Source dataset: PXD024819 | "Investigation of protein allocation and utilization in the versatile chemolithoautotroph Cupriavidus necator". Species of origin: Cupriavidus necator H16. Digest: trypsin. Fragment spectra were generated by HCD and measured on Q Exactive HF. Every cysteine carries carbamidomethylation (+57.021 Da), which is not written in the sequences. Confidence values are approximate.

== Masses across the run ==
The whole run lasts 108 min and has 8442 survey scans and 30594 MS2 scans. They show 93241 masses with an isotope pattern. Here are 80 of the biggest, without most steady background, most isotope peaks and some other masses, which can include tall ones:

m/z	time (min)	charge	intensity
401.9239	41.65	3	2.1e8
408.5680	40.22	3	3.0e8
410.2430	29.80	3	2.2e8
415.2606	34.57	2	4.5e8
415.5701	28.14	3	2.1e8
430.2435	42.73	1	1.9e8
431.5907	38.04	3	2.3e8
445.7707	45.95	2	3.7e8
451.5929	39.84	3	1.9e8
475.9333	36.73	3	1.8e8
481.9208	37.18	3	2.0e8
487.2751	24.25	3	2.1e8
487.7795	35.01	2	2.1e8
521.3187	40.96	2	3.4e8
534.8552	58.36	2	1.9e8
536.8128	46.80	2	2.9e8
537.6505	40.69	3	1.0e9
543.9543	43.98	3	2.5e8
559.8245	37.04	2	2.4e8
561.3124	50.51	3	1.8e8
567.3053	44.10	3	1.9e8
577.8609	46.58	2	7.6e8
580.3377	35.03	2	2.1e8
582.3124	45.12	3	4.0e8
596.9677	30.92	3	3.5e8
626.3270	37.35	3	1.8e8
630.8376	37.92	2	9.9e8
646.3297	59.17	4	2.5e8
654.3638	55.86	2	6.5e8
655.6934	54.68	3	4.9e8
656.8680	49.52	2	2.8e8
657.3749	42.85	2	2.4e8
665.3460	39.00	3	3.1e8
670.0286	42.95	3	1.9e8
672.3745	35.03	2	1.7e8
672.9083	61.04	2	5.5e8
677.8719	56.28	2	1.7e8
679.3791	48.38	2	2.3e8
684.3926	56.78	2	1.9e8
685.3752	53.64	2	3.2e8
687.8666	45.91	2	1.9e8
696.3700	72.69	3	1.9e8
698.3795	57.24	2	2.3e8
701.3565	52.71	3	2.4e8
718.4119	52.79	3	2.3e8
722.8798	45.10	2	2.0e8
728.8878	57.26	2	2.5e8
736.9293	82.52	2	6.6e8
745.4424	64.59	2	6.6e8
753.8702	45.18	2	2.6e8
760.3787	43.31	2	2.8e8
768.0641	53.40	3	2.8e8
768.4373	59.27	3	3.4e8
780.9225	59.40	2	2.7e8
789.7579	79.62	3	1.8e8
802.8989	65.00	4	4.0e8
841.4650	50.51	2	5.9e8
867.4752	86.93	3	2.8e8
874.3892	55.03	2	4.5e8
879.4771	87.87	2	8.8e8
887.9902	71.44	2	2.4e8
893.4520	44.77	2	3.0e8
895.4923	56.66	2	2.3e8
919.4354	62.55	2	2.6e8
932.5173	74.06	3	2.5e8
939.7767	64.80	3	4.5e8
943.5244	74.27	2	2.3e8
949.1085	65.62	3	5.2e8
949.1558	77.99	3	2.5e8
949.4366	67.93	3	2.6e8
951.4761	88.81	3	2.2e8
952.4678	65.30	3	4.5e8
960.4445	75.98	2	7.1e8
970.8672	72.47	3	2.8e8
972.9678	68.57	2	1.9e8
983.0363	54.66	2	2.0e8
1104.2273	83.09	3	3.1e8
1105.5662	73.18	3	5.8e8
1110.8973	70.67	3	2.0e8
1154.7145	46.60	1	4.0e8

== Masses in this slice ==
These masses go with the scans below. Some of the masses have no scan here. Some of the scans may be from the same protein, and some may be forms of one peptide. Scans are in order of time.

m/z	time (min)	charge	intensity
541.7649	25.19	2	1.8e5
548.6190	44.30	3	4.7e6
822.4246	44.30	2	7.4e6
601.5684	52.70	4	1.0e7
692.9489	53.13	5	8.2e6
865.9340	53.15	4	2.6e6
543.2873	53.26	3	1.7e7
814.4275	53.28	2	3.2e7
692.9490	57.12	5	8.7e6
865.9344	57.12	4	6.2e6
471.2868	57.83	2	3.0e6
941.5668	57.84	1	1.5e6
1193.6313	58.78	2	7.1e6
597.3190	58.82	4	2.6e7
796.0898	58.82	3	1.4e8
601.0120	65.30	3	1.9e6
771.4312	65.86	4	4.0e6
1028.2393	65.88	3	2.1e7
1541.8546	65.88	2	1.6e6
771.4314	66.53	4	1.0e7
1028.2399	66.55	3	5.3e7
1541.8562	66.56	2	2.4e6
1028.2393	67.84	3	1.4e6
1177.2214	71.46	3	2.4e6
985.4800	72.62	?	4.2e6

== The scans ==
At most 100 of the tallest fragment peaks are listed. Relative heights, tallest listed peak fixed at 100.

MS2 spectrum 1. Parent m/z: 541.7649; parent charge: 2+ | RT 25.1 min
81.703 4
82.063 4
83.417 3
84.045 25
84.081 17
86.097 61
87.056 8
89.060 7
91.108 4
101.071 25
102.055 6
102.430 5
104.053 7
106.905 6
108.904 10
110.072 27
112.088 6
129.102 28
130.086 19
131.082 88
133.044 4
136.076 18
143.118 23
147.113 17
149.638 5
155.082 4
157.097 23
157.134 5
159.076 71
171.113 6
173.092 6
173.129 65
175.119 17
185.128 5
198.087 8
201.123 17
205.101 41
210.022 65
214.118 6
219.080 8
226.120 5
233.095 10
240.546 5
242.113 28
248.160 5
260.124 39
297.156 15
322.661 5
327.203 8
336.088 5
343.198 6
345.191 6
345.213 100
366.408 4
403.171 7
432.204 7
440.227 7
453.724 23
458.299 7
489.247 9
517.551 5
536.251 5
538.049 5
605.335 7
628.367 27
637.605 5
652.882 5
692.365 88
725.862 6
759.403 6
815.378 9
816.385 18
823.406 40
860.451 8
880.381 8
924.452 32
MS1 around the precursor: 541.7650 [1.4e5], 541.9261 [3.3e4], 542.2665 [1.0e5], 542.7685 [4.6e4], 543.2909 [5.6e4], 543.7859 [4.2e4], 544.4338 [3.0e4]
Best candidate: SATMSM[Oxidation]IPTK, secure
Matched peaks:
m/z 84.081: immonium K-17
m/z 86.097: immonium L/I
m/z 104.053: immonium M
m/z 129.102: y1-18
m/z 130.086: y1-17
m/z 131.082: a2
m/z 147.113: y1
m/z 155.082: internal AT-18
m/z 159.076: b2
m/z 173.092: internal AT
m/z 205.101: internal TM-28
m/z 219.080: internal MS
m/z 233.095: internal TM
m/z 242.113: b3-18
m/z 248.160: y2
m/z 260.124: b3
m/z 327.203: y3-18
m/z 345.213: y3
m/z 453.724: y8-18^2+
m/z 458.299: y4
m/z 489.247: y9-18^2+
m/z 605.335: y5
m/z 628.367: y6-64
m/z 692.365: y6
m/z 759.403: y7-64
m/z 823.406: y7
m/z 860.451: y8-64
m/z 924.452: y8

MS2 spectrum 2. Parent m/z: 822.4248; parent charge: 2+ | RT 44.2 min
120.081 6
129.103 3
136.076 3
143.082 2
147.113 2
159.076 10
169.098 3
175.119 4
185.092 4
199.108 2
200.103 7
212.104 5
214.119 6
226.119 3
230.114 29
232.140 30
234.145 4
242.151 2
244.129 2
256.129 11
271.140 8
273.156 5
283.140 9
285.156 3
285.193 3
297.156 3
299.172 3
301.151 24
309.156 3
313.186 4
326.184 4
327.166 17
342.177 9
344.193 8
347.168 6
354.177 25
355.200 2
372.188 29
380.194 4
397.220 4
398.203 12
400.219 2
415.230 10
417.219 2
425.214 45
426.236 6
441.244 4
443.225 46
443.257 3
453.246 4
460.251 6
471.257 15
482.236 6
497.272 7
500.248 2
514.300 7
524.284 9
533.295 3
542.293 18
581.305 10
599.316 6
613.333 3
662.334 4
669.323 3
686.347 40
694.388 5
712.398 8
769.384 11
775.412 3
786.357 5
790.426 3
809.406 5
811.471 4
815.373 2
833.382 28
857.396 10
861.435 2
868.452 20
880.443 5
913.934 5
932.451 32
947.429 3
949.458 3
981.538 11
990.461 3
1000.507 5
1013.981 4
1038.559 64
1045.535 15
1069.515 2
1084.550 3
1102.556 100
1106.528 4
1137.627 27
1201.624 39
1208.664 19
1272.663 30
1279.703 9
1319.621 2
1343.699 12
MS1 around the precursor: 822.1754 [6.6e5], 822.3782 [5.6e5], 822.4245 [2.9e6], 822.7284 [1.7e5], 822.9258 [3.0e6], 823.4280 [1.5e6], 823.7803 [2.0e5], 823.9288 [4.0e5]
Best candidate: TGAAAAVGLVM[Oxidation]PELDGR, secure
Matched peaks:
m/z 143.082: internal AA
m/z 159.076: b2
m/z 175.119: y1
m/z 200.103: internal GAA
m/z 212.104: b3-18
m/z 214.119: internal AAA
m/z 230.114: b3
m/z 232.140: y2
m/z 242.151: internal AAV
m/z 271.140: internal GAAA
m/z 273.156: a4
m/z 283.140: b4-18
m/z 285.156: internal AAAA
m/z 299.172: internal AAVG
m/z 301.151: b4
m/z 313.186: internal AAAV
m/z 344.193: a5
m/z 347.168: y3
m/z 354.177: b5-18
m/z 372.188: b5
m/z 415.230: a6
m/z 417.219: internal GLVM[Oxidation]
m/z 425.214: b6-18
m/z 443.225: b6
m/z 460.251: y4
m/z 514.300: a7
m/z 524.284: b7-18
m/z 542.293: b7
m/z 581.305: b8-18
m/z 599.316: b8
m/z 669.323: y6-17
m/z 686.347: y6
m/z 694.388: b9-18
m/z 712.398: b9
m/z 769.384: y7-64
m/z 790.426: p-64^2+
m/z 811.471: b10
m/z 815.373: y7-18
m/z 833.382: y7
m/z 868.452: y8-64
m/z 932.451: y8
m/z 981.538: y9-64
m/z 1038.559: y10-64
m/z 1045.535: y9
m/z 1084.550: y10-18
m/z 1102.556: y10
m/z 1137.627: y11-64
m/z 1201.624: y11
m/z 1208.664: y12-64
m/z 1272.663: y12
m/z 1279.703: y13-64
m/z 1343.699: y13

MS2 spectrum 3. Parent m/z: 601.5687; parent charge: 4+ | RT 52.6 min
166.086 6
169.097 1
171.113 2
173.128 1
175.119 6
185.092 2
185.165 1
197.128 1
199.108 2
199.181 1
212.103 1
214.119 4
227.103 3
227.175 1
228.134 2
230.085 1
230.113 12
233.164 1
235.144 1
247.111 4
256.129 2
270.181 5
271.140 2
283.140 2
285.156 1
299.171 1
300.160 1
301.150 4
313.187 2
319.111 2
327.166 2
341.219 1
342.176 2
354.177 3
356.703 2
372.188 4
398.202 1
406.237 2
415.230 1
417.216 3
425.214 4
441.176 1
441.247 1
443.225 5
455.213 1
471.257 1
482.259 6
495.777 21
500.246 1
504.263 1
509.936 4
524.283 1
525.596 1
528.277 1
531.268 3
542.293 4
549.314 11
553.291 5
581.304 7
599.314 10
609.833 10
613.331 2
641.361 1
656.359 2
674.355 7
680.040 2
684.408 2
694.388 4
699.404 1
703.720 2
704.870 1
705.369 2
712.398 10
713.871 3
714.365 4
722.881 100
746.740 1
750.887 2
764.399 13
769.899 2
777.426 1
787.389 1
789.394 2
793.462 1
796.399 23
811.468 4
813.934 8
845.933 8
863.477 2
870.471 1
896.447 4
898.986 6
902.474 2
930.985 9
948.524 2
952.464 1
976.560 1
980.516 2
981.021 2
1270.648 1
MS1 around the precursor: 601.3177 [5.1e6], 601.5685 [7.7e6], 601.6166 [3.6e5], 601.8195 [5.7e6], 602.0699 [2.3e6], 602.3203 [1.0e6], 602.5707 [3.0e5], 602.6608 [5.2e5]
Best candidate: TGAAAAVGLVM[Oxidation]PELDGRLDGFAVR at M+1, secure
Matched peaks:
m/z 171.113: internal AV
m/z 175.119: y1
m/z 199.108: internal PE-28
m/z 212.103: b3-18
m/z 214.119: internal AAA
m/z 227.103: internal PE
m/z 228.134: internal AVG
m/z 230.113: b3
m/z 247.111: internal VM[Oxidation]
m/z 270.181: internal VGL
m/z 271.140: internal GAAA
m/z 283.140: b4-18
m/z 285.156: internal AAAA
m/z 299.171: internal AAVG
m/z 301.150: b4
m/z 313.187: internal AAAV
m/z 341.219: internal AVGL
m/z 354.177: b5-18
m/z 372.188: b5
m/z 415.230: a6
m/z 417.216: internal GLVM[Oxidation]
m/z 425.214: b6-18
m/z 443.225: b6
m/z 455.213: internal PELD
m/z 482.259: y13^3+
m/z 495.777: y9^2+
m/z 524.283: b7-18
m/z 531.268: y14^3+
m/z 542.293: b7
m/z 549.314: y5
m/z 553.291: y10^2+
m/z 581.304: b8-18
m/z 599.314: b8
m/z 609.833: y11^2+
m/z 674.355: y12^2+
m/z 684.408: a9
m/z 694.388: b9-18
m/z 712.398: b9
m/z 713.871: y13-18^2+
m/z 714.365: y13-17^2+
m/z 722.881: y13^2+
m/z 764.399: y14-64^2+
m/z 777.426: y7
m/z 787.389: y14-18^2+
m/z 793.462: b10-18
m/z 796.399: y14^2+
m/z 811.468: b10
m/z 813.934: y15-64^2+
m/z 845.933: y15^2+
m/z 870.471: y16-64^2+
m/z 898.986: y17-64^2+
m/z 902.474: y16^2+
m/z 930.985: y17^2+
m/z 948.524: y18-64^2+
m/z 980.516: y18^2+
m/z 981.021: y18^2+ 13C

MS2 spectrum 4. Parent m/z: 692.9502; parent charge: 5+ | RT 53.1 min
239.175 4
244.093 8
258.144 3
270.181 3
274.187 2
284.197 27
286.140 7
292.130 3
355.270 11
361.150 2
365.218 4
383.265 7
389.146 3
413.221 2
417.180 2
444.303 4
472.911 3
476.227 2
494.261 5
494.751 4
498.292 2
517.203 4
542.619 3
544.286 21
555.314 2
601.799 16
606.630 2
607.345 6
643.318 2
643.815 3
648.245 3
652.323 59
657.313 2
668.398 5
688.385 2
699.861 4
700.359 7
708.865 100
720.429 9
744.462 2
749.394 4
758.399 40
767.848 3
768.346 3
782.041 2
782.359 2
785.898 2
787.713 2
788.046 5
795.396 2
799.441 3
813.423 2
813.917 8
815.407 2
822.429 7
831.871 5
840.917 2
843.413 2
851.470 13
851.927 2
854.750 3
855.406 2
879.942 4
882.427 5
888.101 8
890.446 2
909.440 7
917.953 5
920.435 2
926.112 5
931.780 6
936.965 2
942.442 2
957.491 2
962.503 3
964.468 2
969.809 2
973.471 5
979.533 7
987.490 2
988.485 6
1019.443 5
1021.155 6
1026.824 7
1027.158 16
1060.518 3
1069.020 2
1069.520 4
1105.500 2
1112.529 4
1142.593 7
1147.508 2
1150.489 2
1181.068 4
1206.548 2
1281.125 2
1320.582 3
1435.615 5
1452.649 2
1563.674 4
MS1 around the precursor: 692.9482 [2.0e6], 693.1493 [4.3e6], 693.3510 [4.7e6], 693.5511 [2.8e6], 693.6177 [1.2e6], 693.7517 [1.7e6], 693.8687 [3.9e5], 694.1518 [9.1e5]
Best candidate: LGLVN[Deamidated]GLMTTVHSYTNDQVLTDVYHEDLRR, secure
Matched peaks:
m/z 244.093: internal DQ
m/z 270.181: internal GLV
m/z 284.197: b3
m/z 286.140: internal N[Deamidated]GL
m/z 355.270: a4
m/z 383.265: b4
m/z 413.221: y6^2+
m/z 417.180: internal N[Deamidated]GLM
m/z 444.303: y3
m/z 472.911: y11^3+
m/z 494.751: y7^2+
m/z 498.292: b5
m/z 544.286: y8^2+
m/z 555.314: b6
m/z 601.799: y9^2+
m/z 643.318: y10-18^2+
m/z 643.815: y10-17^2+
m/z 652.323: y10^2+
m/z 668.398: b7
m/z 699.861: y11-18^2+
m/z 700.359: y11-18^2+ 13C
m/z 708.865: y11^2+
m/z 749.394: y12-18^2+
m/z 758.399: y12^2+
m/z 785.898: b15-18^2+
m/z 787.713: y19^3+
m/z 788.046: y19^3+ 13C
m/z 799.441: b8
m/z 813.423: y13-18^2+
m/z 813.917: y13-17^2+
m/z 822.429: y13^2+
m/z 843.413: b16-17^2+
m/z 851.927: b16^2+
m/z 879.942: y14^2+
m/z 888.101: y22^3+
m/z 909.440: b17^2+
m/z 931.780: y23^3+
m/z 936.965: y15^2+
m/z 964.468: b18-18^2+
m/z 973.471: b18^2+
m/z 987.490: y16^2+
m/z 1026.824: y26^3+
m/z 1027.158: y26^3+ 13C
m/z 1069.020: y17^2+
m/z 1069.520: y17^2+ 13C
m/z 1112.529: y18^2+
m/z 1181.068: y19^2+
m/z 1281.125: y21^2+

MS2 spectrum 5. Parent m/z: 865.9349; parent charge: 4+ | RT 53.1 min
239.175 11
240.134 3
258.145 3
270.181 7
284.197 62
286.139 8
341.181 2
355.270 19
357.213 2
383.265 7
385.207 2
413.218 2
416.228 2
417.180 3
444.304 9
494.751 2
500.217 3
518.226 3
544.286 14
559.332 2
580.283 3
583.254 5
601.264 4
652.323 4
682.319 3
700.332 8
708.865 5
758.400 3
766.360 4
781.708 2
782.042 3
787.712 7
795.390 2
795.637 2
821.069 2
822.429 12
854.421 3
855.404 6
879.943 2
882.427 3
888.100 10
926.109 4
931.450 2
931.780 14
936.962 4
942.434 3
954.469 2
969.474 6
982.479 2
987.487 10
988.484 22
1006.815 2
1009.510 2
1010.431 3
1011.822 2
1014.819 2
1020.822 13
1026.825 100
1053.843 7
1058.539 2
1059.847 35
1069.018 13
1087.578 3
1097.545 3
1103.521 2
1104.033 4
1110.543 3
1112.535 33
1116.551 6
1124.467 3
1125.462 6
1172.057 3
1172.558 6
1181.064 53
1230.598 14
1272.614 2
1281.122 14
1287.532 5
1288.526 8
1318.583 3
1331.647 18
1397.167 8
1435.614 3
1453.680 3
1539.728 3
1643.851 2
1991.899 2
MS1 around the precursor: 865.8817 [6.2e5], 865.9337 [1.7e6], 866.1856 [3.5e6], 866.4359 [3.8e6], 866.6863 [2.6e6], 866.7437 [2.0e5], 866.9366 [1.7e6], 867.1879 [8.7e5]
The same neutral mass as scan 4, in a different charge state and at about the same time. Shared peaks include scan 4's y17^2+, y18^2+, y19^2+, y19^3+, y21^2+, y22^3+, y23^3+ and y26^3+.
Best candidate: LGLVN[Deamidated]GLMTTVHSYTNDQVLTDVYHEDLRR, probable
Matched peaks:
m/z 270.181: internal GLV
m/z 284.197: b3
m/z 286.139: internal N[Deamidated]GL
m/z 355.270: a4
m/z 383.265: b4
m/z 385.207: internal GLVN[Deamidated]
m/z 413.218: y6^2+
m/z 417.180: internal N[Deamidated]GLM
m/z 444.304: y3
m/z 494.751: y7^2+
m/z 544.286: y8^2+
m/z 559.332: y4
m/z 652.323: y10^2+
m/z 708.865: y11^2+
m/z 758.400: y12^2+
m/z 787.712: y19^3+
m/z 822.429: y13^2+
m/z 854.421: y21^3+
m/z 879.943: y14^2+
m/z 888.100: y22^3+
m/z 931.780: y23^3+
m/z 936.962: y15^2+
m/z 969.474: y24^3+
m/z 987.487: y16^2+
m/z 1026.825: y26^3+
m/z 1059.847: y27^3+
m/z 1069.018: y17^2+
m/z 1097.545: y28^3+
m/z 1103.521: y18-18^2+
m/z 1112.535: y18^2+
m/z 1116.551: y29^3+
m/z 1172.057: y19-18^2+
m/z 1172.558: y19-17^2+
m/z 1181.064: y19^2+
m/z 1230.598: y20^2+
m/z 1272.614: y21-17^2+
m/z 1281.122: y21^2+
m/z 1331.647: y22^2+
m/z 1397.167: y23^2+
m/z 1539.728: y26^2+
m/z 1643.851: y13

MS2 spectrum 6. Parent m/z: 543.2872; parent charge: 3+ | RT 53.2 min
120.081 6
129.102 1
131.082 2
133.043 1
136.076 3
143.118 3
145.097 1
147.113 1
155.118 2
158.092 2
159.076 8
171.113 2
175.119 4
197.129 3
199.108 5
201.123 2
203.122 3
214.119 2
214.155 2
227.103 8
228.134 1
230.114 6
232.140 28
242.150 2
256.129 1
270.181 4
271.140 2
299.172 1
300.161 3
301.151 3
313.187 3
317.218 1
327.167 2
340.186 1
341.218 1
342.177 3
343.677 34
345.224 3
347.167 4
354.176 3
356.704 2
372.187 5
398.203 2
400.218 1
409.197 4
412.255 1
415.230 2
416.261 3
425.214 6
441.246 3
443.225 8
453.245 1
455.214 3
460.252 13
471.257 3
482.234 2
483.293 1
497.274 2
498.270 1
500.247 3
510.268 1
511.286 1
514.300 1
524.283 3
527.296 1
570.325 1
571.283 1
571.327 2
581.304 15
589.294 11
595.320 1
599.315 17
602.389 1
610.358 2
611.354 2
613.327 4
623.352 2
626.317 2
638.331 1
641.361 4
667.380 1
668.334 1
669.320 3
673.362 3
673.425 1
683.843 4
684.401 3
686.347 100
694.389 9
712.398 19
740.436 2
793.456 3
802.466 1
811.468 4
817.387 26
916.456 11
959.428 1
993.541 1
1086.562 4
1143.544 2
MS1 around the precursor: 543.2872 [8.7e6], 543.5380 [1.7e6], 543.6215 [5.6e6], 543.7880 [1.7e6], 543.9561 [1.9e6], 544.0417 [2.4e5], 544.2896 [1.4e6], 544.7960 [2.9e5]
Relative to scan 2, this peptide measures about 16.00 Da lighter. Shared peaks include scan 2's b8, b9, b10, y1, y2, y3, y4 and y6. Moved by the same mass: scan 2's y7 to 817.387, y8 to 916.456, y10 to 1086.562.
Best candidate: TGAAAAVGLVMPELDGR, secure
Matched peaks:
m/z 131.082: a2
m/z 143.118: internal AV-28
m/z 158.092: y1-17
m/z 159.076: b2
m/z 171.113: internal AV
m/z 175.119: y1
m/z 199.108: internal PE-28
m/z 214.119: internal AAA
m/z 227.103: internal PE
m/z 228.134: internal AVG
m/z 230.114: b3
m/z 232.140: y2
m/z 242.150: internal AAV
m/z 270.181: internal VGL
m/z 271.140: internal GAAA
m/z 299.172: internal AAVG
m/z 301.151: b4
m/z 313.187: internal AAAV
m/z 340.186: internal PEL
m/z 341.218: internal AVGL
m/z 343.677: y6^2+
m/z 347.167: y3
m/z 354.176: b5-18
m/z 372.187: b5
m/z 409.197: y7^2+
m/z 415.230: a6
m/z 425.214: b6-18
m/z 443.225: b6
m/z 455.214: internal PELD
m/z 460.252: y4
m/z 524.283: b7-18
m/z 571.283: y5-18
m/z 581.304: b8-18
m/z 589.294: y5
m/z 599.315: b8
m/z 668.334: y6-18
m/z 669.320: y6-17
m/z 684.401: a9
m/z 686.347: y6
m/z 694.389: b9-18
m/z 712.398: b9
m/z 793.456: b10-18
m/z 811.468: b10
m/z 817.387: y7
m/z 916.456: y8
m/z 1086.562: y10

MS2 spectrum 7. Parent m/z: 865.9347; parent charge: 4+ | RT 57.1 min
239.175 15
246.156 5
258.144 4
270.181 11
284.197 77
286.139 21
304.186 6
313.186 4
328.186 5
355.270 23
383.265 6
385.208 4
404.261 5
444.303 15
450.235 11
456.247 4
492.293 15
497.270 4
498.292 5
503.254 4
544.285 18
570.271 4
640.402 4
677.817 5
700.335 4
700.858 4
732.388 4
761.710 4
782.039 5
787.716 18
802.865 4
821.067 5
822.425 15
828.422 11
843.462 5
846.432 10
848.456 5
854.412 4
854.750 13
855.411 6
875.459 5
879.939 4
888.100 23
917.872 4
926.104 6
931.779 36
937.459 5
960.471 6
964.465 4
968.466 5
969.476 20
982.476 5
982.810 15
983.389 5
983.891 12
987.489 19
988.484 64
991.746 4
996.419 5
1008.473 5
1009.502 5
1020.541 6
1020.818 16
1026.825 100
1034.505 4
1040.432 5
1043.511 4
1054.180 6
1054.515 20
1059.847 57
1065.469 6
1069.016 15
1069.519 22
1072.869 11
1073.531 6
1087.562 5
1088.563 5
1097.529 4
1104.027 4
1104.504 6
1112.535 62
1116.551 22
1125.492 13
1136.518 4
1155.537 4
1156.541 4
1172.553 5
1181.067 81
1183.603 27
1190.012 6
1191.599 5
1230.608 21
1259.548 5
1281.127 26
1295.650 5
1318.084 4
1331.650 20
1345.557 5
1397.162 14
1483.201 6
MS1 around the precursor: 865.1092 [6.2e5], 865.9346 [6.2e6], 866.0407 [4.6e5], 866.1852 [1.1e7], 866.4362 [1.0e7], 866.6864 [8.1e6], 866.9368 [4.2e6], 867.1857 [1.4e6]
Same precursor as scan 5, but 4 min later. The peaks in common include scan 5's y22^3+, y23^2+, y23^3+, y24^3+, y26^3+, y27^3+, y28^3+ and y29^3+.
Best candidate: LGLVN[Deamidated]GLMTTVHSYTNDQVLTDVYHEDLRR, secure
Matched peaks:
m/z 270.181: internal GLV
m/z 284.197: b3
m/z 286.139: internal N[Deamidated]GL
m/z 328.186: internal LVN[Deamidated]
m/z 355.270: a4
m/z 383.265: b4
m/z 385.208: internal GLVN[Deamidated]
m/z 444.303: y3
m/z 456.247: internal DQVL
m/z 498.292: b5
m/z 544.285: y8^2+
m/z 787.716: y19^3+
m/z 822.425: y13^2+
m/z 854.412: y21^3+
m/z 879.939: y14^2+
m/z 888.100: y22^3+
m/z 931.779: y23^3+
m/z 964.465: b18-18^2+
m/z 969.476: y24^3+
m/z 987.489: y16^2+
m/z 988.484: y7
m/z 1026.825: y26^3+
m/z 1059.847: y27^3+
m/z 1069.016: y17^2+
m/z 1069.519: y17^2+ 13C
m/z 1087.562: y8
m/z 1088.563: y8 13C
m/z 1097.529: y28^3+
m/z 1104.027: y18-17^2+
m/z 1112.535: y18^2+
m/z 1116.551: y29^3+
m/z 1172.553: y19-17^2+
m/z 1181.067: y19^2+
m/z 1230.608: y20^2+
m/z 1281.127: y21^2+
m/z 1331.650: y22^2+
m/z 1397.162: y23^2+

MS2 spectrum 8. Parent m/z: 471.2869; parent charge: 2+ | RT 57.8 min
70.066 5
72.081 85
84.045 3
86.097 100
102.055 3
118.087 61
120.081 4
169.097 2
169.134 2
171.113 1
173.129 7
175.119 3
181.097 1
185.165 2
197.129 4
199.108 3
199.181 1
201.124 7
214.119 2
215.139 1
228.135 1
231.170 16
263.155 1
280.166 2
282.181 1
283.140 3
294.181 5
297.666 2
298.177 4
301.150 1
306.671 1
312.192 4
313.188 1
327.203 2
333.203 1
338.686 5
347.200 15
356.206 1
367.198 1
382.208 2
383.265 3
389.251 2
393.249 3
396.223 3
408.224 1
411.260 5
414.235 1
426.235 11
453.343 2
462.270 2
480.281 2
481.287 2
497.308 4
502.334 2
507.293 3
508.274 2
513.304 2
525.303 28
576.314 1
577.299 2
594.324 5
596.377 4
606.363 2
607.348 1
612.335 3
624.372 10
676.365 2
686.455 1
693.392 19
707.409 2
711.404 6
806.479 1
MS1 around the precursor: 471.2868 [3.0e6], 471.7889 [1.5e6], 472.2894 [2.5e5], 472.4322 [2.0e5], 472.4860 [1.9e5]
Best candidate: VPTINVSLV, secure
Matched peaks:
m/z 70.066: immonium P
m/z 72.081: immonium V
m/z 86.097: immonium L/I
m/z 118.087: y1
m/z 169.134: a2
m/z 171.113: internal PT-28
m/z 173.129: internal SL-28
m/z 181.097: internal PT-18
m/z 197.129: b2
m/z 199.108: internal PT
m/z 201.124: internal SL
m/z 214.119: internal NV
m/z 215.139: internal TI
m/z 228.135: internal IN
m/z 231.170: y2
m/z 280.166: b3-18
m/z 283.140: internal NVS-18
m/z 294.181: internal PTI-18
m/z 298.177: b3
m/z 301.150: internal NVS
m/z 312.192: internal PTI
m/z 327.203: internal INV
m/z 383.265: a4
m/z 393.249: b4-18
m/z 411.260: b4
m/z 414.235: internal INVS
m/z 426.235: internal PTIN
m/z 497.308: a5
m/z 507.293: b5-18
m/z 508.274: b5-17
m/z 513.304: y5-18
m/z 525.303: b5
m/z 596.377: a6
m/z 606.363: b6-18
m/z 607.348: b6-17
m/z 612.335: internal PTINVS
m/z 624.372: b6
m/z 693.392: b7-18
m/z 711.404: b7
m/z 806.479: b8-18

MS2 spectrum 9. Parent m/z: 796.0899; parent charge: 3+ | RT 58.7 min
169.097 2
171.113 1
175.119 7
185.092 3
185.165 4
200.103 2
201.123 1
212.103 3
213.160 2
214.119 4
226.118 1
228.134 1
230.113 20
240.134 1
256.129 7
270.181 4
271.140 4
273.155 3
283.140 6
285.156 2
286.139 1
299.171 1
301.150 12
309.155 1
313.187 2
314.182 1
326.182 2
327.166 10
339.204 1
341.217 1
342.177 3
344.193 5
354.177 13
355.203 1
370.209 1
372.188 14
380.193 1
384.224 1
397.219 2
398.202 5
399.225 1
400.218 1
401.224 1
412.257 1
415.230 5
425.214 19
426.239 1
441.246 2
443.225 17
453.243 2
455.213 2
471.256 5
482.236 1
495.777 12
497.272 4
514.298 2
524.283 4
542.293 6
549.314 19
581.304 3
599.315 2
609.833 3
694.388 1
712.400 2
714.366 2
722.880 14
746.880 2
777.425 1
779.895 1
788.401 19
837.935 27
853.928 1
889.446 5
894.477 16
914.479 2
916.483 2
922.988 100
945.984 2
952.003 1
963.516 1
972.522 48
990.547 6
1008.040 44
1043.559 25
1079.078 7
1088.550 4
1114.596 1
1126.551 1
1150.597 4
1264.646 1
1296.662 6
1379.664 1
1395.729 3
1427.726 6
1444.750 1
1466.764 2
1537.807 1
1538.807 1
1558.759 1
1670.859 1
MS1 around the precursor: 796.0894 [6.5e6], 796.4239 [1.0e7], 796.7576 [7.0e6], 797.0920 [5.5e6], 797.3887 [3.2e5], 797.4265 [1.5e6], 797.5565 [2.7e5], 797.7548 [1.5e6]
Compared with scan 6, the neutral mass is about 758.41 Da heavier. Shared peaks include scan 6's b3, b4, b5, b6, b8, b9 and y1. Shifted by that mass, divided by the ion's charge: that scan's y2 to 990.547 (y9 here), y6 to 1444.750 (y13 here), y6^2+ to 722.880 (y13^2+ here), y7^2+ to 788.401 (y14^2+ here).
Best candidate: TGAAAAVGLVMPELDGRLDGFAVR, secure
Matched peaks:
m/z 171.113: internal AV
m/z 175.119: y1
m/z 185.165: internal LV-28
m/z 200.103: internal GAA
m/z 212.103: b3-18
m/z 213.160: internal LV
m/z 214.119: internal AAA
m/z 228.134: internal AVG
m/z 230.113: b3
m/z 270.181: internal VGL
m/z 271.140: internal GAAA
m/z 273.155: a4
m/z 283.140: b4-18
m/z 285.156: internal AAAA
m/z 286.139: internal LDG
m/z 299.171: internal AAVG
m/z 301.150: b4
m/z 313.187: internal AAAV
m/z 341.217: internal AVGL
m/z 344.193: a5
m/z 354.177: b5-18
m/z 372.188: b5
m/z 401.224: internal GLVM
m/z 415.230: a6
m/z 425.214: b6-18
m/z 443.225: b6
m/z 455.213: internal PELD
m/z 495.777: y9^2+
m/z 514.298: a7
m/z 524.283: b7-18
m/z 542.293: b7
m/z 549.314: y5
m/z 581.304: b8-18
m/z 599.315: b8
m/z 609.833: y11^2+
m/z 694.388: b9-18
m/z 712.400: b9
m/z 714.366: y13-17^2+
m/z 722.880: y13^2+
m/z 777.425: y7
m/z 788.401: y14^2+
m/z 837.935: y15^2+
m/z 894.477: y16^2+
m/z 914.479: y17-17^2+
m/z 922.988: y17^2+
m/z 963.516: y18-18^2+
m/z 972.522: y18^2+
m/z 990.547: y9
m/z 1008.040: y19^2+
m/z 1043.559: y20^2+
m/z 1079.078: y21^2+
m/z 1088.550: y10-17
m/z 1114.596: y22^2+
m/z 1150.597: b13-18
m/z 1427.726: y13-17
m/z 1444.750: y13
m/z 1558.759: y14-17

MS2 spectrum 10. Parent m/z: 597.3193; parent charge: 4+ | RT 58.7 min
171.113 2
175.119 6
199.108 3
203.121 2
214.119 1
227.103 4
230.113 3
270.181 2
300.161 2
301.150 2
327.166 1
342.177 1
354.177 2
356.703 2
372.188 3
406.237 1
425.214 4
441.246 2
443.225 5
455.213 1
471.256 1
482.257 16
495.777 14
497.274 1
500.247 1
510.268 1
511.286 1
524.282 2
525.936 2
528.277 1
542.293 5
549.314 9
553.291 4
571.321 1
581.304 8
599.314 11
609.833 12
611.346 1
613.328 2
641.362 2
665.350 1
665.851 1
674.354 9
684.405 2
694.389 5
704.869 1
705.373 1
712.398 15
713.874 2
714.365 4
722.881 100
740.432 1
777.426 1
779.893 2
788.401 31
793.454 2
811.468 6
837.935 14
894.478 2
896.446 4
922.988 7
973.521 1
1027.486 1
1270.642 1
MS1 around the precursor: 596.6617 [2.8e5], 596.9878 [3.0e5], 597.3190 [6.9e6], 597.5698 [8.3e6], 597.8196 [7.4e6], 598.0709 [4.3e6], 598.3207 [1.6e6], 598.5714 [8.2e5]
The same neutral mass as scan 9, at another charge and at about the same time. Shared peaks include scan 9's y7, y9^2+, y11^2+, y13^2+, y14^2+, y15^2+, y16^2+ and y17^2+.
Best candidate: TGAAAAVGLVMPELDGRLDGFAVR, secure
Matched peaks:
m/z 171.113: internal AV
m/z 175.119: y1
m/z 199.108: internal PE-28
m/z 214.119: internal AAA
m/z 227.103: internal PE
m/z 230.113: b3
m/z 270.181: internal VGL
m/z 301.150: b4
m/z 354.177: b5-18
m/z 372.188: b5
m/z 425.214: b6-18
m/z 443.225: b6
m/z 455.213: internal PELD
m/z 482.257: y13^3+
m/z 495.777: y9^2+
m/z 524.282: b7-18
m/z 525.936: y14^3+
m/z 542.293: b7
m/z 549.314: y5
m/z 553.291: y10^2+
m/z 571.321: a8
m/z 581.304: b8-18
m/z 599.314: b8
m/z 609.833: y11^2+
m/z 665.350: y12-18^2+
m/z 665.851: y12-18^2+ 13C
m/z 674.354: y12^2+
m/z 684.405: a9
m/z 694.389: b9-18
m/z 712.398: b9
m/z 713.874: y13-18^2+
m/z 714.365: y13-17^2+
m/z 722.881: y13^2+
m/z 777.426: y7
m/z 779.893: y14-17^2+
m/z 788.401: y14^2+
m/z 793.454: b10-18
m/z 811.468: b10
m/z 837.935: y15^2+
m/z 894.478: y16^2+
m/z 922.988: y17^2+
m/z 973.521: y9-17

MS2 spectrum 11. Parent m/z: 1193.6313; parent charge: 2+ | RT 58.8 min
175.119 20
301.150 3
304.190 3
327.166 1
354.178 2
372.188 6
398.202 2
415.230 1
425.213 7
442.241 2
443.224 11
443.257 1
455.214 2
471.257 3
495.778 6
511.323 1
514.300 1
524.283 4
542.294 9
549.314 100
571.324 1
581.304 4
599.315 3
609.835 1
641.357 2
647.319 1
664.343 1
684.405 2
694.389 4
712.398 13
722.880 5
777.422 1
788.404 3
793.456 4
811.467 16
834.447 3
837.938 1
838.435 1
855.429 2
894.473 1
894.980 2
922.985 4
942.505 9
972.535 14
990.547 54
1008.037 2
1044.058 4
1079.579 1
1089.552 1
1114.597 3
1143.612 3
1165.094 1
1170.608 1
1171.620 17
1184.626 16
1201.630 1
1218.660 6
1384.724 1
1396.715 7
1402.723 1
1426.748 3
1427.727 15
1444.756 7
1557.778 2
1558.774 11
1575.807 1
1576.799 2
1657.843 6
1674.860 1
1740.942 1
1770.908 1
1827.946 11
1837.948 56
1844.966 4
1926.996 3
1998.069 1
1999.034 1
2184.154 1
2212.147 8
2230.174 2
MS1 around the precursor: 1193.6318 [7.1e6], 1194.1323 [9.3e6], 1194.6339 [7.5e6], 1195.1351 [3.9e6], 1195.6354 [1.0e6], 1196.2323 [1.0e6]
Same neutral mass as scan 10, in a different charge state and at about the same time. Shared peaks include scan 10's y1, y5, y7, y13^2+, y14^2+, y15^2+, y16^2+ and y17^2+.
Best candidate: TGAAAAVGLVMPELDGRLDGFAVR, secure
Matched peaks:
m/z 175.119: y1
m/z 301.150: b4
m/z 354.178: b5-18
m/z 372.188: b5
m/z 415.230: a6
m/z 425.213: b6-18
m/z 442.241: internal LDGR
m/z 443.224: b6
m/z 455.214: internal PELD
m/z 514.300: a7
m/z 524.283: b7-18
m/z 542.294: b7
m/z 549.314: y5
m/z 581.304: b8-18
m/z 599.315: b8
m/z 647.319: y6-17
m/z 664.343: y6
m/z 684.405: a9
m/z 694.389: b9-18
m/z 712.398: b9
m/z 722.880: y13^2+
m/z 777.422: y7
m/z 788.404: y14^2+
m/z 793.456: b10-18
m/z 811.467: b10
m/z 837.938: y15^2+
m/z 838.435: y15^2+ 13C
m/z 894.473: y16^2+
m/z 894.980: y16^2+ 13C
m/z 922.985: y17^2+
m/z 942.505: b11
m/z 990.547: y9
m/z 1008.037: y19^2+
m/z 1114.597: y22^2+
m/z 1184.626: p-18^2+
m/z 1201.630: y11-17
m/z 1218.660: y11
m/z 1396.715: b15
m/z 1426.748: y13-18
m/z 1427.727: y13-17
m/z 1444.756: y13
m/z 1557.778: y14-18
m/z 1558.774: y14-17
m/z 1575.807: y14
m/z 1576.799: y14 13C
m/z 1657.843: y15-17
m/z 1674.860: y15
m/z 1770.908: y16-17
m/z 1827.946: y17-17
m/z 1837.948: b19
m/z 1844.966: y17
m/z 1926.996: y18-17
m/z 2184.154: a23
m/z 2212.147: b23

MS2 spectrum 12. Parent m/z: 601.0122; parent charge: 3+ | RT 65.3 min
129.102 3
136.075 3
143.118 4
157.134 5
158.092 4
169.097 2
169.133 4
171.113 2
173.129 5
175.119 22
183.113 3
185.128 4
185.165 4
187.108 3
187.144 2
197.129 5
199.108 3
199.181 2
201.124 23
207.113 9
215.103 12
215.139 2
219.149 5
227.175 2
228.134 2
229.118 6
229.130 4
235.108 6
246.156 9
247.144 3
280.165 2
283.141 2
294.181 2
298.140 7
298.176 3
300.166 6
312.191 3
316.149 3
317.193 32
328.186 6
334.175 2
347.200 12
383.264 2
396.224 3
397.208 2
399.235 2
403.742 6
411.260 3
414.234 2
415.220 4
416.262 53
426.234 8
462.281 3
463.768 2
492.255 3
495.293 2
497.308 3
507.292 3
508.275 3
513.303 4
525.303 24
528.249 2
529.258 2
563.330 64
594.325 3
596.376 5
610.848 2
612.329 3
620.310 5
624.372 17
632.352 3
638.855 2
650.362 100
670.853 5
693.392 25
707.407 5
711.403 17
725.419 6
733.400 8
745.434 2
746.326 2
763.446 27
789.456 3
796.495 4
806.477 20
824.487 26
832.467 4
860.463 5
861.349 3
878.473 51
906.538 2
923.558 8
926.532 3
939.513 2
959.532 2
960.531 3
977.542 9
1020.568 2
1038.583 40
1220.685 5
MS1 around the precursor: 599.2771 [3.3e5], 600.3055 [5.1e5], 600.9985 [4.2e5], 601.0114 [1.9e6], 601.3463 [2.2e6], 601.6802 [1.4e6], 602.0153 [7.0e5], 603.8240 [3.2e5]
Relative to scan 8, the neutral mass is about 859.46 Da heavier. The peaks in common include that scan's b2, b3, b4, b5, b6 and b7. Moved by the same mass: scan 8's y1 to 977.542 (y9 here).
Best candidate: VPTINVSLVDLSFVAAR, secure
Matched peaks:
m/z 143.118: internal VA-28
m/z 158.092: y1-17
m/z 169.097: internal VS-18
m/z 169.133: a2
m/z 171.113: internal VA
m/z 173.129: internal SL-28
m/z 175.119: y1
m/z 183.113: internal SL-18
m/z 187.108: internal VS
m/z 187.144: internal TI-28
m/z 197.129: b2
m/z 199.108: internal PT
m/z 201.124: internal SL
m/z 207.113: internal SF-28
m/z 215.103: internal VD
m/z 215.139: internal TI
m/z 219.149: internal FV-28
m/z 228.134: internal IN
m/z 229.118: internal DL
m/z 229.130: y2-17
m/z 235.108: internal SF
m/z 246.156: y2
m/z 247.144: internal FV
m/z 280.165: b3-18
m/z 294.181: internal PTI-18
m/z 298.140: internal DLS-18
m/z 298.176: b3
m/z 300.166: y3-17
m/z 312.191: internal PTI
m/z 316.149: internal DLS
m/z 317.193: y3
m/z 328.186: internal LVD
m/z 334.175: internal SFV
m/z 383.264: a4
m/z 399.235: y4-17
m/z 411.260: b4
m/z 414.234: internal INVS
m/z 415.220: internal SLVD
m/z 416.262: y4
m/z 426.234: internal PTIN
m/z 497.308: a5
m/z 507.292: b5-18
m/z 508.275: b5-17
m/z 525.303: b5
m/z 563.330: y5
m/z 596.376: a6
m/z 624.372: b6
m/z 632.352: y6-18
m/z 650.362: y6
m/z 693.392: b7-18
m/z 711.403: b7
m/z 745.434: y7-18
m/z 763.446: y7
m/z 796.495: a8
m/z 806.477: b8-18
m/z 824.487: b8
m/z 860.463: y8-18
m/z 878.473: y8
m/z 906.538: b9-17
m/z 923.558: b9
m/z 959.532: y9-18
m/z 960.531: y9-18 13C
m/z 977.542: y9
m/z 1020.568: b10-18
m/z 1038.583: b10
m/z 1220.685: b12-18

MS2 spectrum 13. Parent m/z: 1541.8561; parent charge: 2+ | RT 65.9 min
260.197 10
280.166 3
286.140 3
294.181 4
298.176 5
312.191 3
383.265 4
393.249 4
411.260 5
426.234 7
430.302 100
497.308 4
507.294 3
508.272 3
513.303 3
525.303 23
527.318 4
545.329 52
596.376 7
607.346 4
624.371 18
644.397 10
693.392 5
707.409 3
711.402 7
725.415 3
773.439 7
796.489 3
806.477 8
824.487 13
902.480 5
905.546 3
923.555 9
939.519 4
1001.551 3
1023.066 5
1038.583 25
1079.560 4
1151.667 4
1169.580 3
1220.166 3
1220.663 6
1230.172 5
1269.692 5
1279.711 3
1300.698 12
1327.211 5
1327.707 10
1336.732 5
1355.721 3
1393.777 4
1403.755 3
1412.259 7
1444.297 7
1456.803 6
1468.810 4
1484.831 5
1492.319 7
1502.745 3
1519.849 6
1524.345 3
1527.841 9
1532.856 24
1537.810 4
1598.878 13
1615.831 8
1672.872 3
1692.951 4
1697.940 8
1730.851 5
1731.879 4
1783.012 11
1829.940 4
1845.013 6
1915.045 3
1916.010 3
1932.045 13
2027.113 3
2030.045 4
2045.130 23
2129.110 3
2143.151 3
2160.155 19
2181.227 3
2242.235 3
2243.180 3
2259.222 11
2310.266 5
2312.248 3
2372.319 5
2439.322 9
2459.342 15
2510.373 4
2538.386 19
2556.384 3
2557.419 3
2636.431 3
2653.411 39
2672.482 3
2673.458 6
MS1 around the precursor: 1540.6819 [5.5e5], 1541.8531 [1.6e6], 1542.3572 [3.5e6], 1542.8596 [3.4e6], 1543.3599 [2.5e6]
Against scan 12, the neutral mass is about 1281.68 Da heavier. Shared peaks include scan 12's b3, b4, b5, b6, b7, b8, b9 and b10. Moved by the same mass: that scan's y1 to 1456.803 (y13 here), y2 to 1527.841 (y14 here), y3 to 1598.878 (y15 here), y4 to 1697.940 (y16 here), y5 to 1845.013 (y17 here).
Best candidate: VPTINVSLVDLSFVAARPTTVEEVN[Deamidated]GILK, secure
Matched peaks:
m/z 260.197: y2
m/z 280.166: b3-18
m/z 286.140: internal N[Deamidated]GI
m/z 294.181: internal PTI-18
m/z 298.176: b3
m/z 312.191: internal PTI
m/z 383.265: a4
m/z 393.249: b4-18
m/z 411.260: b4
m/z 426.234: internal PTIN
m/z 430.302: y4
m/z 497.308: a5
m/z 507.294: b5-18
m/z 508.272: b5-17
m/z 525.303: b5
m/z 545.329: y5
m/z 596.376: a6
m/z 607.346: b6-17
m/z 624.371: b6
m/z 644.397: y6
m/z 693.392: b7-18
m/z 711.402: b7
m/z 773.439: y7
m/z 796.489: a8
m/z 806.477: b8-18
m/z 824.487: b8
m/z 902.480: y8
m/z 905.546: b9-18
m/z 923.555: b9
m/z 1001.551: y9
m/z 1023.066: y19^2+
m/z 1038.583: b10
m/z 1151.667: b11
m/z 1220.166: b23^2+
m/z 1220.663: b23^2+ 13C
m/z 1230.172: y23^2+
m/z 1269.692: b24^2+
m/z 1279.711: y24^2+
m/z 1300.698: y12
m/z 1327.211: b25^2+
m/z 1327.707: b25^2+ 13C
m/z 1336.732: y25^2+
m/z 1355.721: b26^2+
m/z 1403.755: b27-17^2+
m/z 1412.259: b27^2+
m/z 1456.803: y13
m/z 1468.810: b28^2+
m/z 1484.831: b14
m/z 1492.319: y28^2+
m/z 1527.841: y14
m/z 1532.856: p-18^2+
m/z 1598.878: y15
m/z 1697.940: y16
m/z 1783.012: b17
m/z 1845.013: y17
m/z 1932.045: y18
m/z 2027.113: y19-18
m/z 2045.130: y19
m/z 2160.155: y20
m/z 2181.227: b21
m/z 2259.222: y21
m/z 2310.266: b22
m/z 2372.319: y22
m/z 2439.322: b23
m/z 2459.342: y23
m/z 2510.373: a24
m/z 2538.386: b24
m/z 2653.411: b25

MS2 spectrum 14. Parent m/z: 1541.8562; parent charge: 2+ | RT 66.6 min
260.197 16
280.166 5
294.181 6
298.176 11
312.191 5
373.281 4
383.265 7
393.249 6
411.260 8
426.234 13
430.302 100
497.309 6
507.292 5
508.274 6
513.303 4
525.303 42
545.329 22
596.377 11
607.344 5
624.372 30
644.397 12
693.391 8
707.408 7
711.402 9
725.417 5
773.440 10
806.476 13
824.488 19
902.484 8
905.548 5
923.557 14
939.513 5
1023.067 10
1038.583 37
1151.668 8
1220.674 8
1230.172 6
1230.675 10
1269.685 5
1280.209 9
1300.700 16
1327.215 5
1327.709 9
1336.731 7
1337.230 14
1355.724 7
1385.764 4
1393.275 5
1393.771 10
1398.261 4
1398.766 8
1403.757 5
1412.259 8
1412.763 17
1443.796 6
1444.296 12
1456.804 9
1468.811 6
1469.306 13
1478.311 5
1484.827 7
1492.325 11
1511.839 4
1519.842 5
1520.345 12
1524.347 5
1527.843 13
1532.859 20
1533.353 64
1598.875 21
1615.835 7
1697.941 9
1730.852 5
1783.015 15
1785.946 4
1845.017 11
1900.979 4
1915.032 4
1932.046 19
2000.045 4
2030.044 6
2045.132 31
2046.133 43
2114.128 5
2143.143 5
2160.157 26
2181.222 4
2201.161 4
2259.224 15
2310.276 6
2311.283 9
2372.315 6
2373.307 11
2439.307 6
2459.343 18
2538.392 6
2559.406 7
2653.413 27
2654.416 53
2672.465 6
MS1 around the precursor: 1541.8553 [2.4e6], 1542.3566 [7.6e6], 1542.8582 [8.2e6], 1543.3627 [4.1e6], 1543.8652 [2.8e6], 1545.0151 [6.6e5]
Same precursor as scan 13. Recurring here: that scan's y19^2+, y20, y21, y22, y23, y23^2+, y25^2+ and y28^2+.
Best candidate: VPTINVSLVDLSFVAARPTTVEEVN[Deamidated]GILK, secure
Matched peaks:
m/z 260.197: y2
m/z 280.166: b3-18
m/z 294.181: internal PTI-18
m/z 298.176: b3
m/z 312.191: internal PTI
m/z 373.281: y3
m/z 383.265: a4
m/z 393.249: b4-18
m/z 411.260: b4
m/z 426.234: internal PTIN
m/z 430.302: y4
m/z 497.309: a5
m/z 507.292: b5-18
m/z 508.274: b5-17
m/z 525.303: b5
m/z 545.329: y5
m/z 596.377: a6
m/z 607.344: b6-17
m/z 624.372: b6
m/z 644.397: y6
m/z 693.391: b7-18
m/z 711.402: b7
m/z 773.440: y7
m/z 806.476: b8-18
m/z 824.488: b8
m/z 902.484: y8
m/z 905.548: b9-18
m/z 923.557: b9
m/z 1023.067: y19^2+
m/z 1038.583: b10
m/z 1151.668: b11
m/z 1230.172: y23^2+
m/z 1230.675: y23^2+ 13C
m/z 1269.685: b24^2+
m/z 1300.700: y12
m/z 1327.215: b25^2+
m/z 1327.709: b25^2+ 13C
m/z 1336.731: y25^2+
m/z 1337.230: y25^2+ 13C
m/z 1355.724: b26^2+
m/z 1385.764: b13
m/z 1393.275: y26^2+
m/z 1393.771: y26^2+ 13C
m/z 1403.757: b27-17^2+
m/z 1412.259: b27^2+
m/z 1412.763: b27^2+ 13C
m/z 1443.796: y27^2+
m/z 1444.296: y27^2+ 13C
m/z 1456.804: y13
m/z 1468.811: b28^2+
m/z 1469.306: b28^2+ 13C
m/z 1484.827: b14
m/z 1492.325: y28^2+
m/z 1527.843: y14
m/z 1532.859: p-18^2+
m/z 1533.353: p-17^2+
m/z 1598.875: y15
m/z 1697.941: y16
m/z 1783.015: b17
m/z 1845.017: y17
m/z 1915.032: y18-17
m/z 1932.046: y18
m/z 2045.132: y19
m/z 2046.133: y19 13C
m/z 2143.143: y20-17
m/z 2160.157: y20
m/z 2181.222: b21
m/z 2259.224: y21
m/z 2310.276: b22
m/z 2311.283: b22 13C
m/z 2372.315: y22
m/z 2373.307: y22 13C
m/z 2439.307: b23
m/z 2459.343: y23
m/z 2538.392: b24
m/z 2653.413: b25
m/z 2654.416: b25 13C
m/z 2672.465: y25

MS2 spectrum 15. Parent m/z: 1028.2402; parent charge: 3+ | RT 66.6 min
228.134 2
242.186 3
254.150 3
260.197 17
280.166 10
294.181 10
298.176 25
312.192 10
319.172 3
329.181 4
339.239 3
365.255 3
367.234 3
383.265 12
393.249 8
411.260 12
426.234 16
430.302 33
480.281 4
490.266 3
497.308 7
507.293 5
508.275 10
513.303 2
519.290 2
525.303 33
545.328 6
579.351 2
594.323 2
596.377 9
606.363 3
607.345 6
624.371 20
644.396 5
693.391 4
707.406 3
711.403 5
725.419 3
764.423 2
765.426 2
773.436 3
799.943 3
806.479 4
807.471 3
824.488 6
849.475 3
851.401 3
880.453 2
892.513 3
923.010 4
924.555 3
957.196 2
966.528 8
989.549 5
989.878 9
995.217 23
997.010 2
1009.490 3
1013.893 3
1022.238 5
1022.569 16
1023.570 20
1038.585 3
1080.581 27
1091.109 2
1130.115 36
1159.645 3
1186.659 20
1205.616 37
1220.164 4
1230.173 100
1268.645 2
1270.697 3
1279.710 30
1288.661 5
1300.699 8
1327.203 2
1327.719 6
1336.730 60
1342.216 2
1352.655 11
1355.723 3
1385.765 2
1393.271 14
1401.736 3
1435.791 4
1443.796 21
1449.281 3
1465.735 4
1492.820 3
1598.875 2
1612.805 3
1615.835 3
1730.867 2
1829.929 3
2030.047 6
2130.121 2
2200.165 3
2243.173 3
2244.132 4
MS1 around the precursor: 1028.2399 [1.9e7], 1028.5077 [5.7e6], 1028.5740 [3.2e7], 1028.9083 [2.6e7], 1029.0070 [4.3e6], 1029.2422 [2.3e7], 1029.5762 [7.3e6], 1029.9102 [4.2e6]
The same neutral mass as scan 14, in a different charge state and at about the same time. The peaks in common include scan 14's y6, y7, y12, y15, y23^2+, y25^2+, y26^2+ and y27^2+.
Best candidate: VPTINVSLVDLSFVAARPTTVEEVN[Deamidated]GILK, secure
Matched peaks:
m/z 228.134: internal IN
m/z 242.186: y2-18
m/z 260.197: y2
m/z 280.166: b3-18
m/z 294.181: internal PTI-18
m/z 298.176: b3
m/z 312.192: internal PTI
m/z 329.181: internal TIN
m/z 383.265: a4
m/z 393.249: b4-18
m/z 411.260: b4
m/z 426.234: internal PTIN
m/z 430.302: y4
m/z 497.308: a5
m/z 507.293: b5-18
m/z 508.275: b5-17
m/z 525.303: b5
m/z 545.328: y5
m/z 596.377: a6
m/z 606.363: b6-18
m/z 607.345: b6-17
m/z 624.371: b6
m/z 644.396: y6
m/z 693.391: b7-18
m/z 711.403: b7
m/z 764.423: y14^2+
m/z 773.436: y7
m/z 799.943: y15^2+
m/z 806.479: b8-18
m/z 824.488: b8
m/z 849.475: y16^2+
m/z 923.010: y17^2+
m/z 966.528: y18^2+
m/z 995.217: y28^3+
m/z 1022.238: p-18^3+
m/z 1022.569: p-17^3+
m/z 1038.585: b10
m/z 1080.581: y20^2+
m/z 1091.109: b21^2+
m/z 1130.115: y21^2+
m/z 1186.659: y22^2+
m/z 1220.164: b23^2+
m/z 1230.173: y23^2+
m/z 1270.697: y24-18^2+
m/z 1279.710: y24^2+
m/z 1300.699: y12
m/z 1327.203: b25^2+
m/z 1327.719: y25-18^2+
m/z 1336.730: y25^2+
m/z 1355.723: b26^2+
m/z 1385.765: b13
m/z 1393.271: y26^2+
m/z 1443.796: y27^2+
m/z 1598.875: y15

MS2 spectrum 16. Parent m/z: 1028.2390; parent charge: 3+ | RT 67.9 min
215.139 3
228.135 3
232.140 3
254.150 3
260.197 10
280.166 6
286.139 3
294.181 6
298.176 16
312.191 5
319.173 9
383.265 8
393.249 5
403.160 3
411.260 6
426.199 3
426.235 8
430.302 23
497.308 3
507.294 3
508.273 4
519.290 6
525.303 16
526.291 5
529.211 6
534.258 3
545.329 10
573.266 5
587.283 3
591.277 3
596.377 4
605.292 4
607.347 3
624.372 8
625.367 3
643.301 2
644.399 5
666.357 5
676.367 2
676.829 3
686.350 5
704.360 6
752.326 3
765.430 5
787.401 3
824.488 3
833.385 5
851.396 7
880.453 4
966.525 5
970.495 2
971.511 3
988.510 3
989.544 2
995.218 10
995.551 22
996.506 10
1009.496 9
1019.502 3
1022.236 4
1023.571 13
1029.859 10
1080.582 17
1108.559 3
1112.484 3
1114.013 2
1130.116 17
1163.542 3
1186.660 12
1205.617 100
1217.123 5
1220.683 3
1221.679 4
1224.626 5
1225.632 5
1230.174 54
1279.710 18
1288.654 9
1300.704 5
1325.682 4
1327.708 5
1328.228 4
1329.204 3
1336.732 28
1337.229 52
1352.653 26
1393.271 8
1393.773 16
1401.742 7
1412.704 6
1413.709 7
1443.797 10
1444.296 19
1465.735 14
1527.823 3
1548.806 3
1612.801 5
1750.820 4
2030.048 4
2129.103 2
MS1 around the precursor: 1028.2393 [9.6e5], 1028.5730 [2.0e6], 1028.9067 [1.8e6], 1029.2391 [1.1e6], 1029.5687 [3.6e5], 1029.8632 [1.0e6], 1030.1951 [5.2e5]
Same neutral mass as scan 13, in a different charge state, but 2 min later. Shared peaks include that scan's y2, y4, y5, y6, y12, y23^2+, y24^2+ and y25^2+.
Best candidate: VPTINVSLVDLSFVAARPTTVEEVN[Deamidated]GILK, secure
Matched peaks:
m/z 260.197: y2
m/z 280.166: b3-18
m/z 286.139: internal N[Deamidated]GI
m/z 294.181: internal PTI-18
m/z 298.176: b3
m/z 312.191: internal PTI
m/z 383.265: a4
m/z 393.249: b4-18
m/z 411.260: b4
m/z 426.235: internal PTIN
m/z 430.302: y4
m/z 497.308: a5
m/z 507.294: b5-18
m/z 508.273: b5-17
m/z 525.303: b5
m/z 545.329: y5
m/z 596.377: a6
m/z 607.347: b6-17
m/z 624.372: b6
m/z 644.399: y6
m/z 824.488: b8
m/z 966.525: y18^2+
m/z 995.218: y28^3+
m/z 995.551: y28^3+ 13C
m/z 1022.236: p-18^3+
m/z 1080.582: y20^2+
m/z 1130.116: y21^2+
m/z 1186.660: y22^2+
m/z 1220.683: b12-18
m/z 1221.679: b12-17
m/z 1230.174: y23^2+
m/z 1279.710: y24^2+
m/z 1300.704: y12
m/z 1328.228: y25-17^2+
m/z 1336.732: y25^2+
m/z 1337.229: y25^2+ 13C
m/z 1393.271: y26^2+
m/z 1393.773: y26^2+ 13C
m/z 1443.797: y27^2+
m/z 1444.296: y27^2+ 13C

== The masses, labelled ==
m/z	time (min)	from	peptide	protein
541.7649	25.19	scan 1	SATMSM[Oxidation]IPTK	cbbGC (or a close relative)
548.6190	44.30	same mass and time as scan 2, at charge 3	TGAAAAVGLVM[Oxidation]PELDGR	cbbGC (or a close relative)
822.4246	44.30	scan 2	TGAAAAVGLVM[Oxidation]PELDGR	cbbGC (or a close relative)
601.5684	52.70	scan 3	TGAAAAVGLVM[Oxidation]PELDGRLDGFAVR at M+1	cbbGC (or a close relative)
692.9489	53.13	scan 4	LGLVN[Deamidated]GLMTTVHSYTNDQVLTDVYHEDLRR	cbbGC
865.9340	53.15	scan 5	LGLVN[Deamidated]GLMTTVHSYTNDQVLTDVYHEDLRR	cbbGC
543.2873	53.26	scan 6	TGAAAAVGLVMPELDGR	cbbGC (or a close relative)
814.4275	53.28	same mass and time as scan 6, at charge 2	TGAAAAVGLVMPELDGR	cbbGC (or a close relative)
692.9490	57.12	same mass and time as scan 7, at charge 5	LGLVN[Deamidated]GLMTTVHSYTNDQVLTDVYHEDLRR	cbbGC
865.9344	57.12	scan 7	LGLVN[Deamidated]GLMTTVHSYTNDQVLTDVYHEDLRR	cbbGC
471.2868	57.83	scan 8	VPTINVSLV	cbbGC (or a close relative)
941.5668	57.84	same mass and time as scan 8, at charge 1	VPTINVSLV	cbbGC (or a close relative)
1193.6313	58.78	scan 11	TGAAAAVGLVMPELDGRLDGFAVR	cbbGC (or a close relative)
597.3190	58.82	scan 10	TGAAAAVGLVMPELDGRLDGFAVR	cbbGC (or a close relative)
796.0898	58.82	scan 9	TGAAAAVGLVMPELDGRLDGFAVR	cbbGC (or a close relative)
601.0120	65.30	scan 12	VPTINVSLVDLSFVAAR	cbbGC (or a close relative)
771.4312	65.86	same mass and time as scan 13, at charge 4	VPTINVSLVDLSFVAARPTTVEEVN[Deamidated]GILK	cbbGC (or a close relative)
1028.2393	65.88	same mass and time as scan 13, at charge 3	VPTINVSLVDLSFVAARPTTVEEVN[Deamidated]GILK	cbbGC (or a close relative)
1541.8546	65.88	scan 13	VPTINVSLVDLSFVAARPTTVEEVN[Deamidated]GILK	cbbGC (or a close relative)
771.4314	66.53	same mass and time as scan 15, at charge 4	VPTINVSLVDLSFVAARPTTVEEVN[Deamidated]GILK	cbbGC (or a close relative)
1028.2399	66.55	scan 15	VPTINVSLVDLSFVAARPTTVEEVN[Deamidated]GILK	cbbGC (or a close relative)
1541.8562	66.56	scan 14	VPTINVSLVDLSFVAARPTTVEEVN[Deamidated]GILK	cbbGC (or a close relative)
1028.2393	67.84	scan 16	VPTINVSLVDLSFVAARPTTVEEVN[Deamidated]GILK	cbbGC (or a close relative)
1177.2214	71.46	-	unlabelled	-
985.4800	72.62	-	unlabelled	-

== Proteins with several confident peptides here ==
- Scans 1, 2, 3, 4, 5, 6, 7, 8, 9, 10, 11, 12, 13, 14, 15 and 16: 7 peptides of Glyceraldehyde-3-phosphate dehydrogenase, chromosomal (cbbGC, P50321). These scans cover residues 171-200 and 203-265 of its 336 residues. 6 of the peptides could also come from a close relative.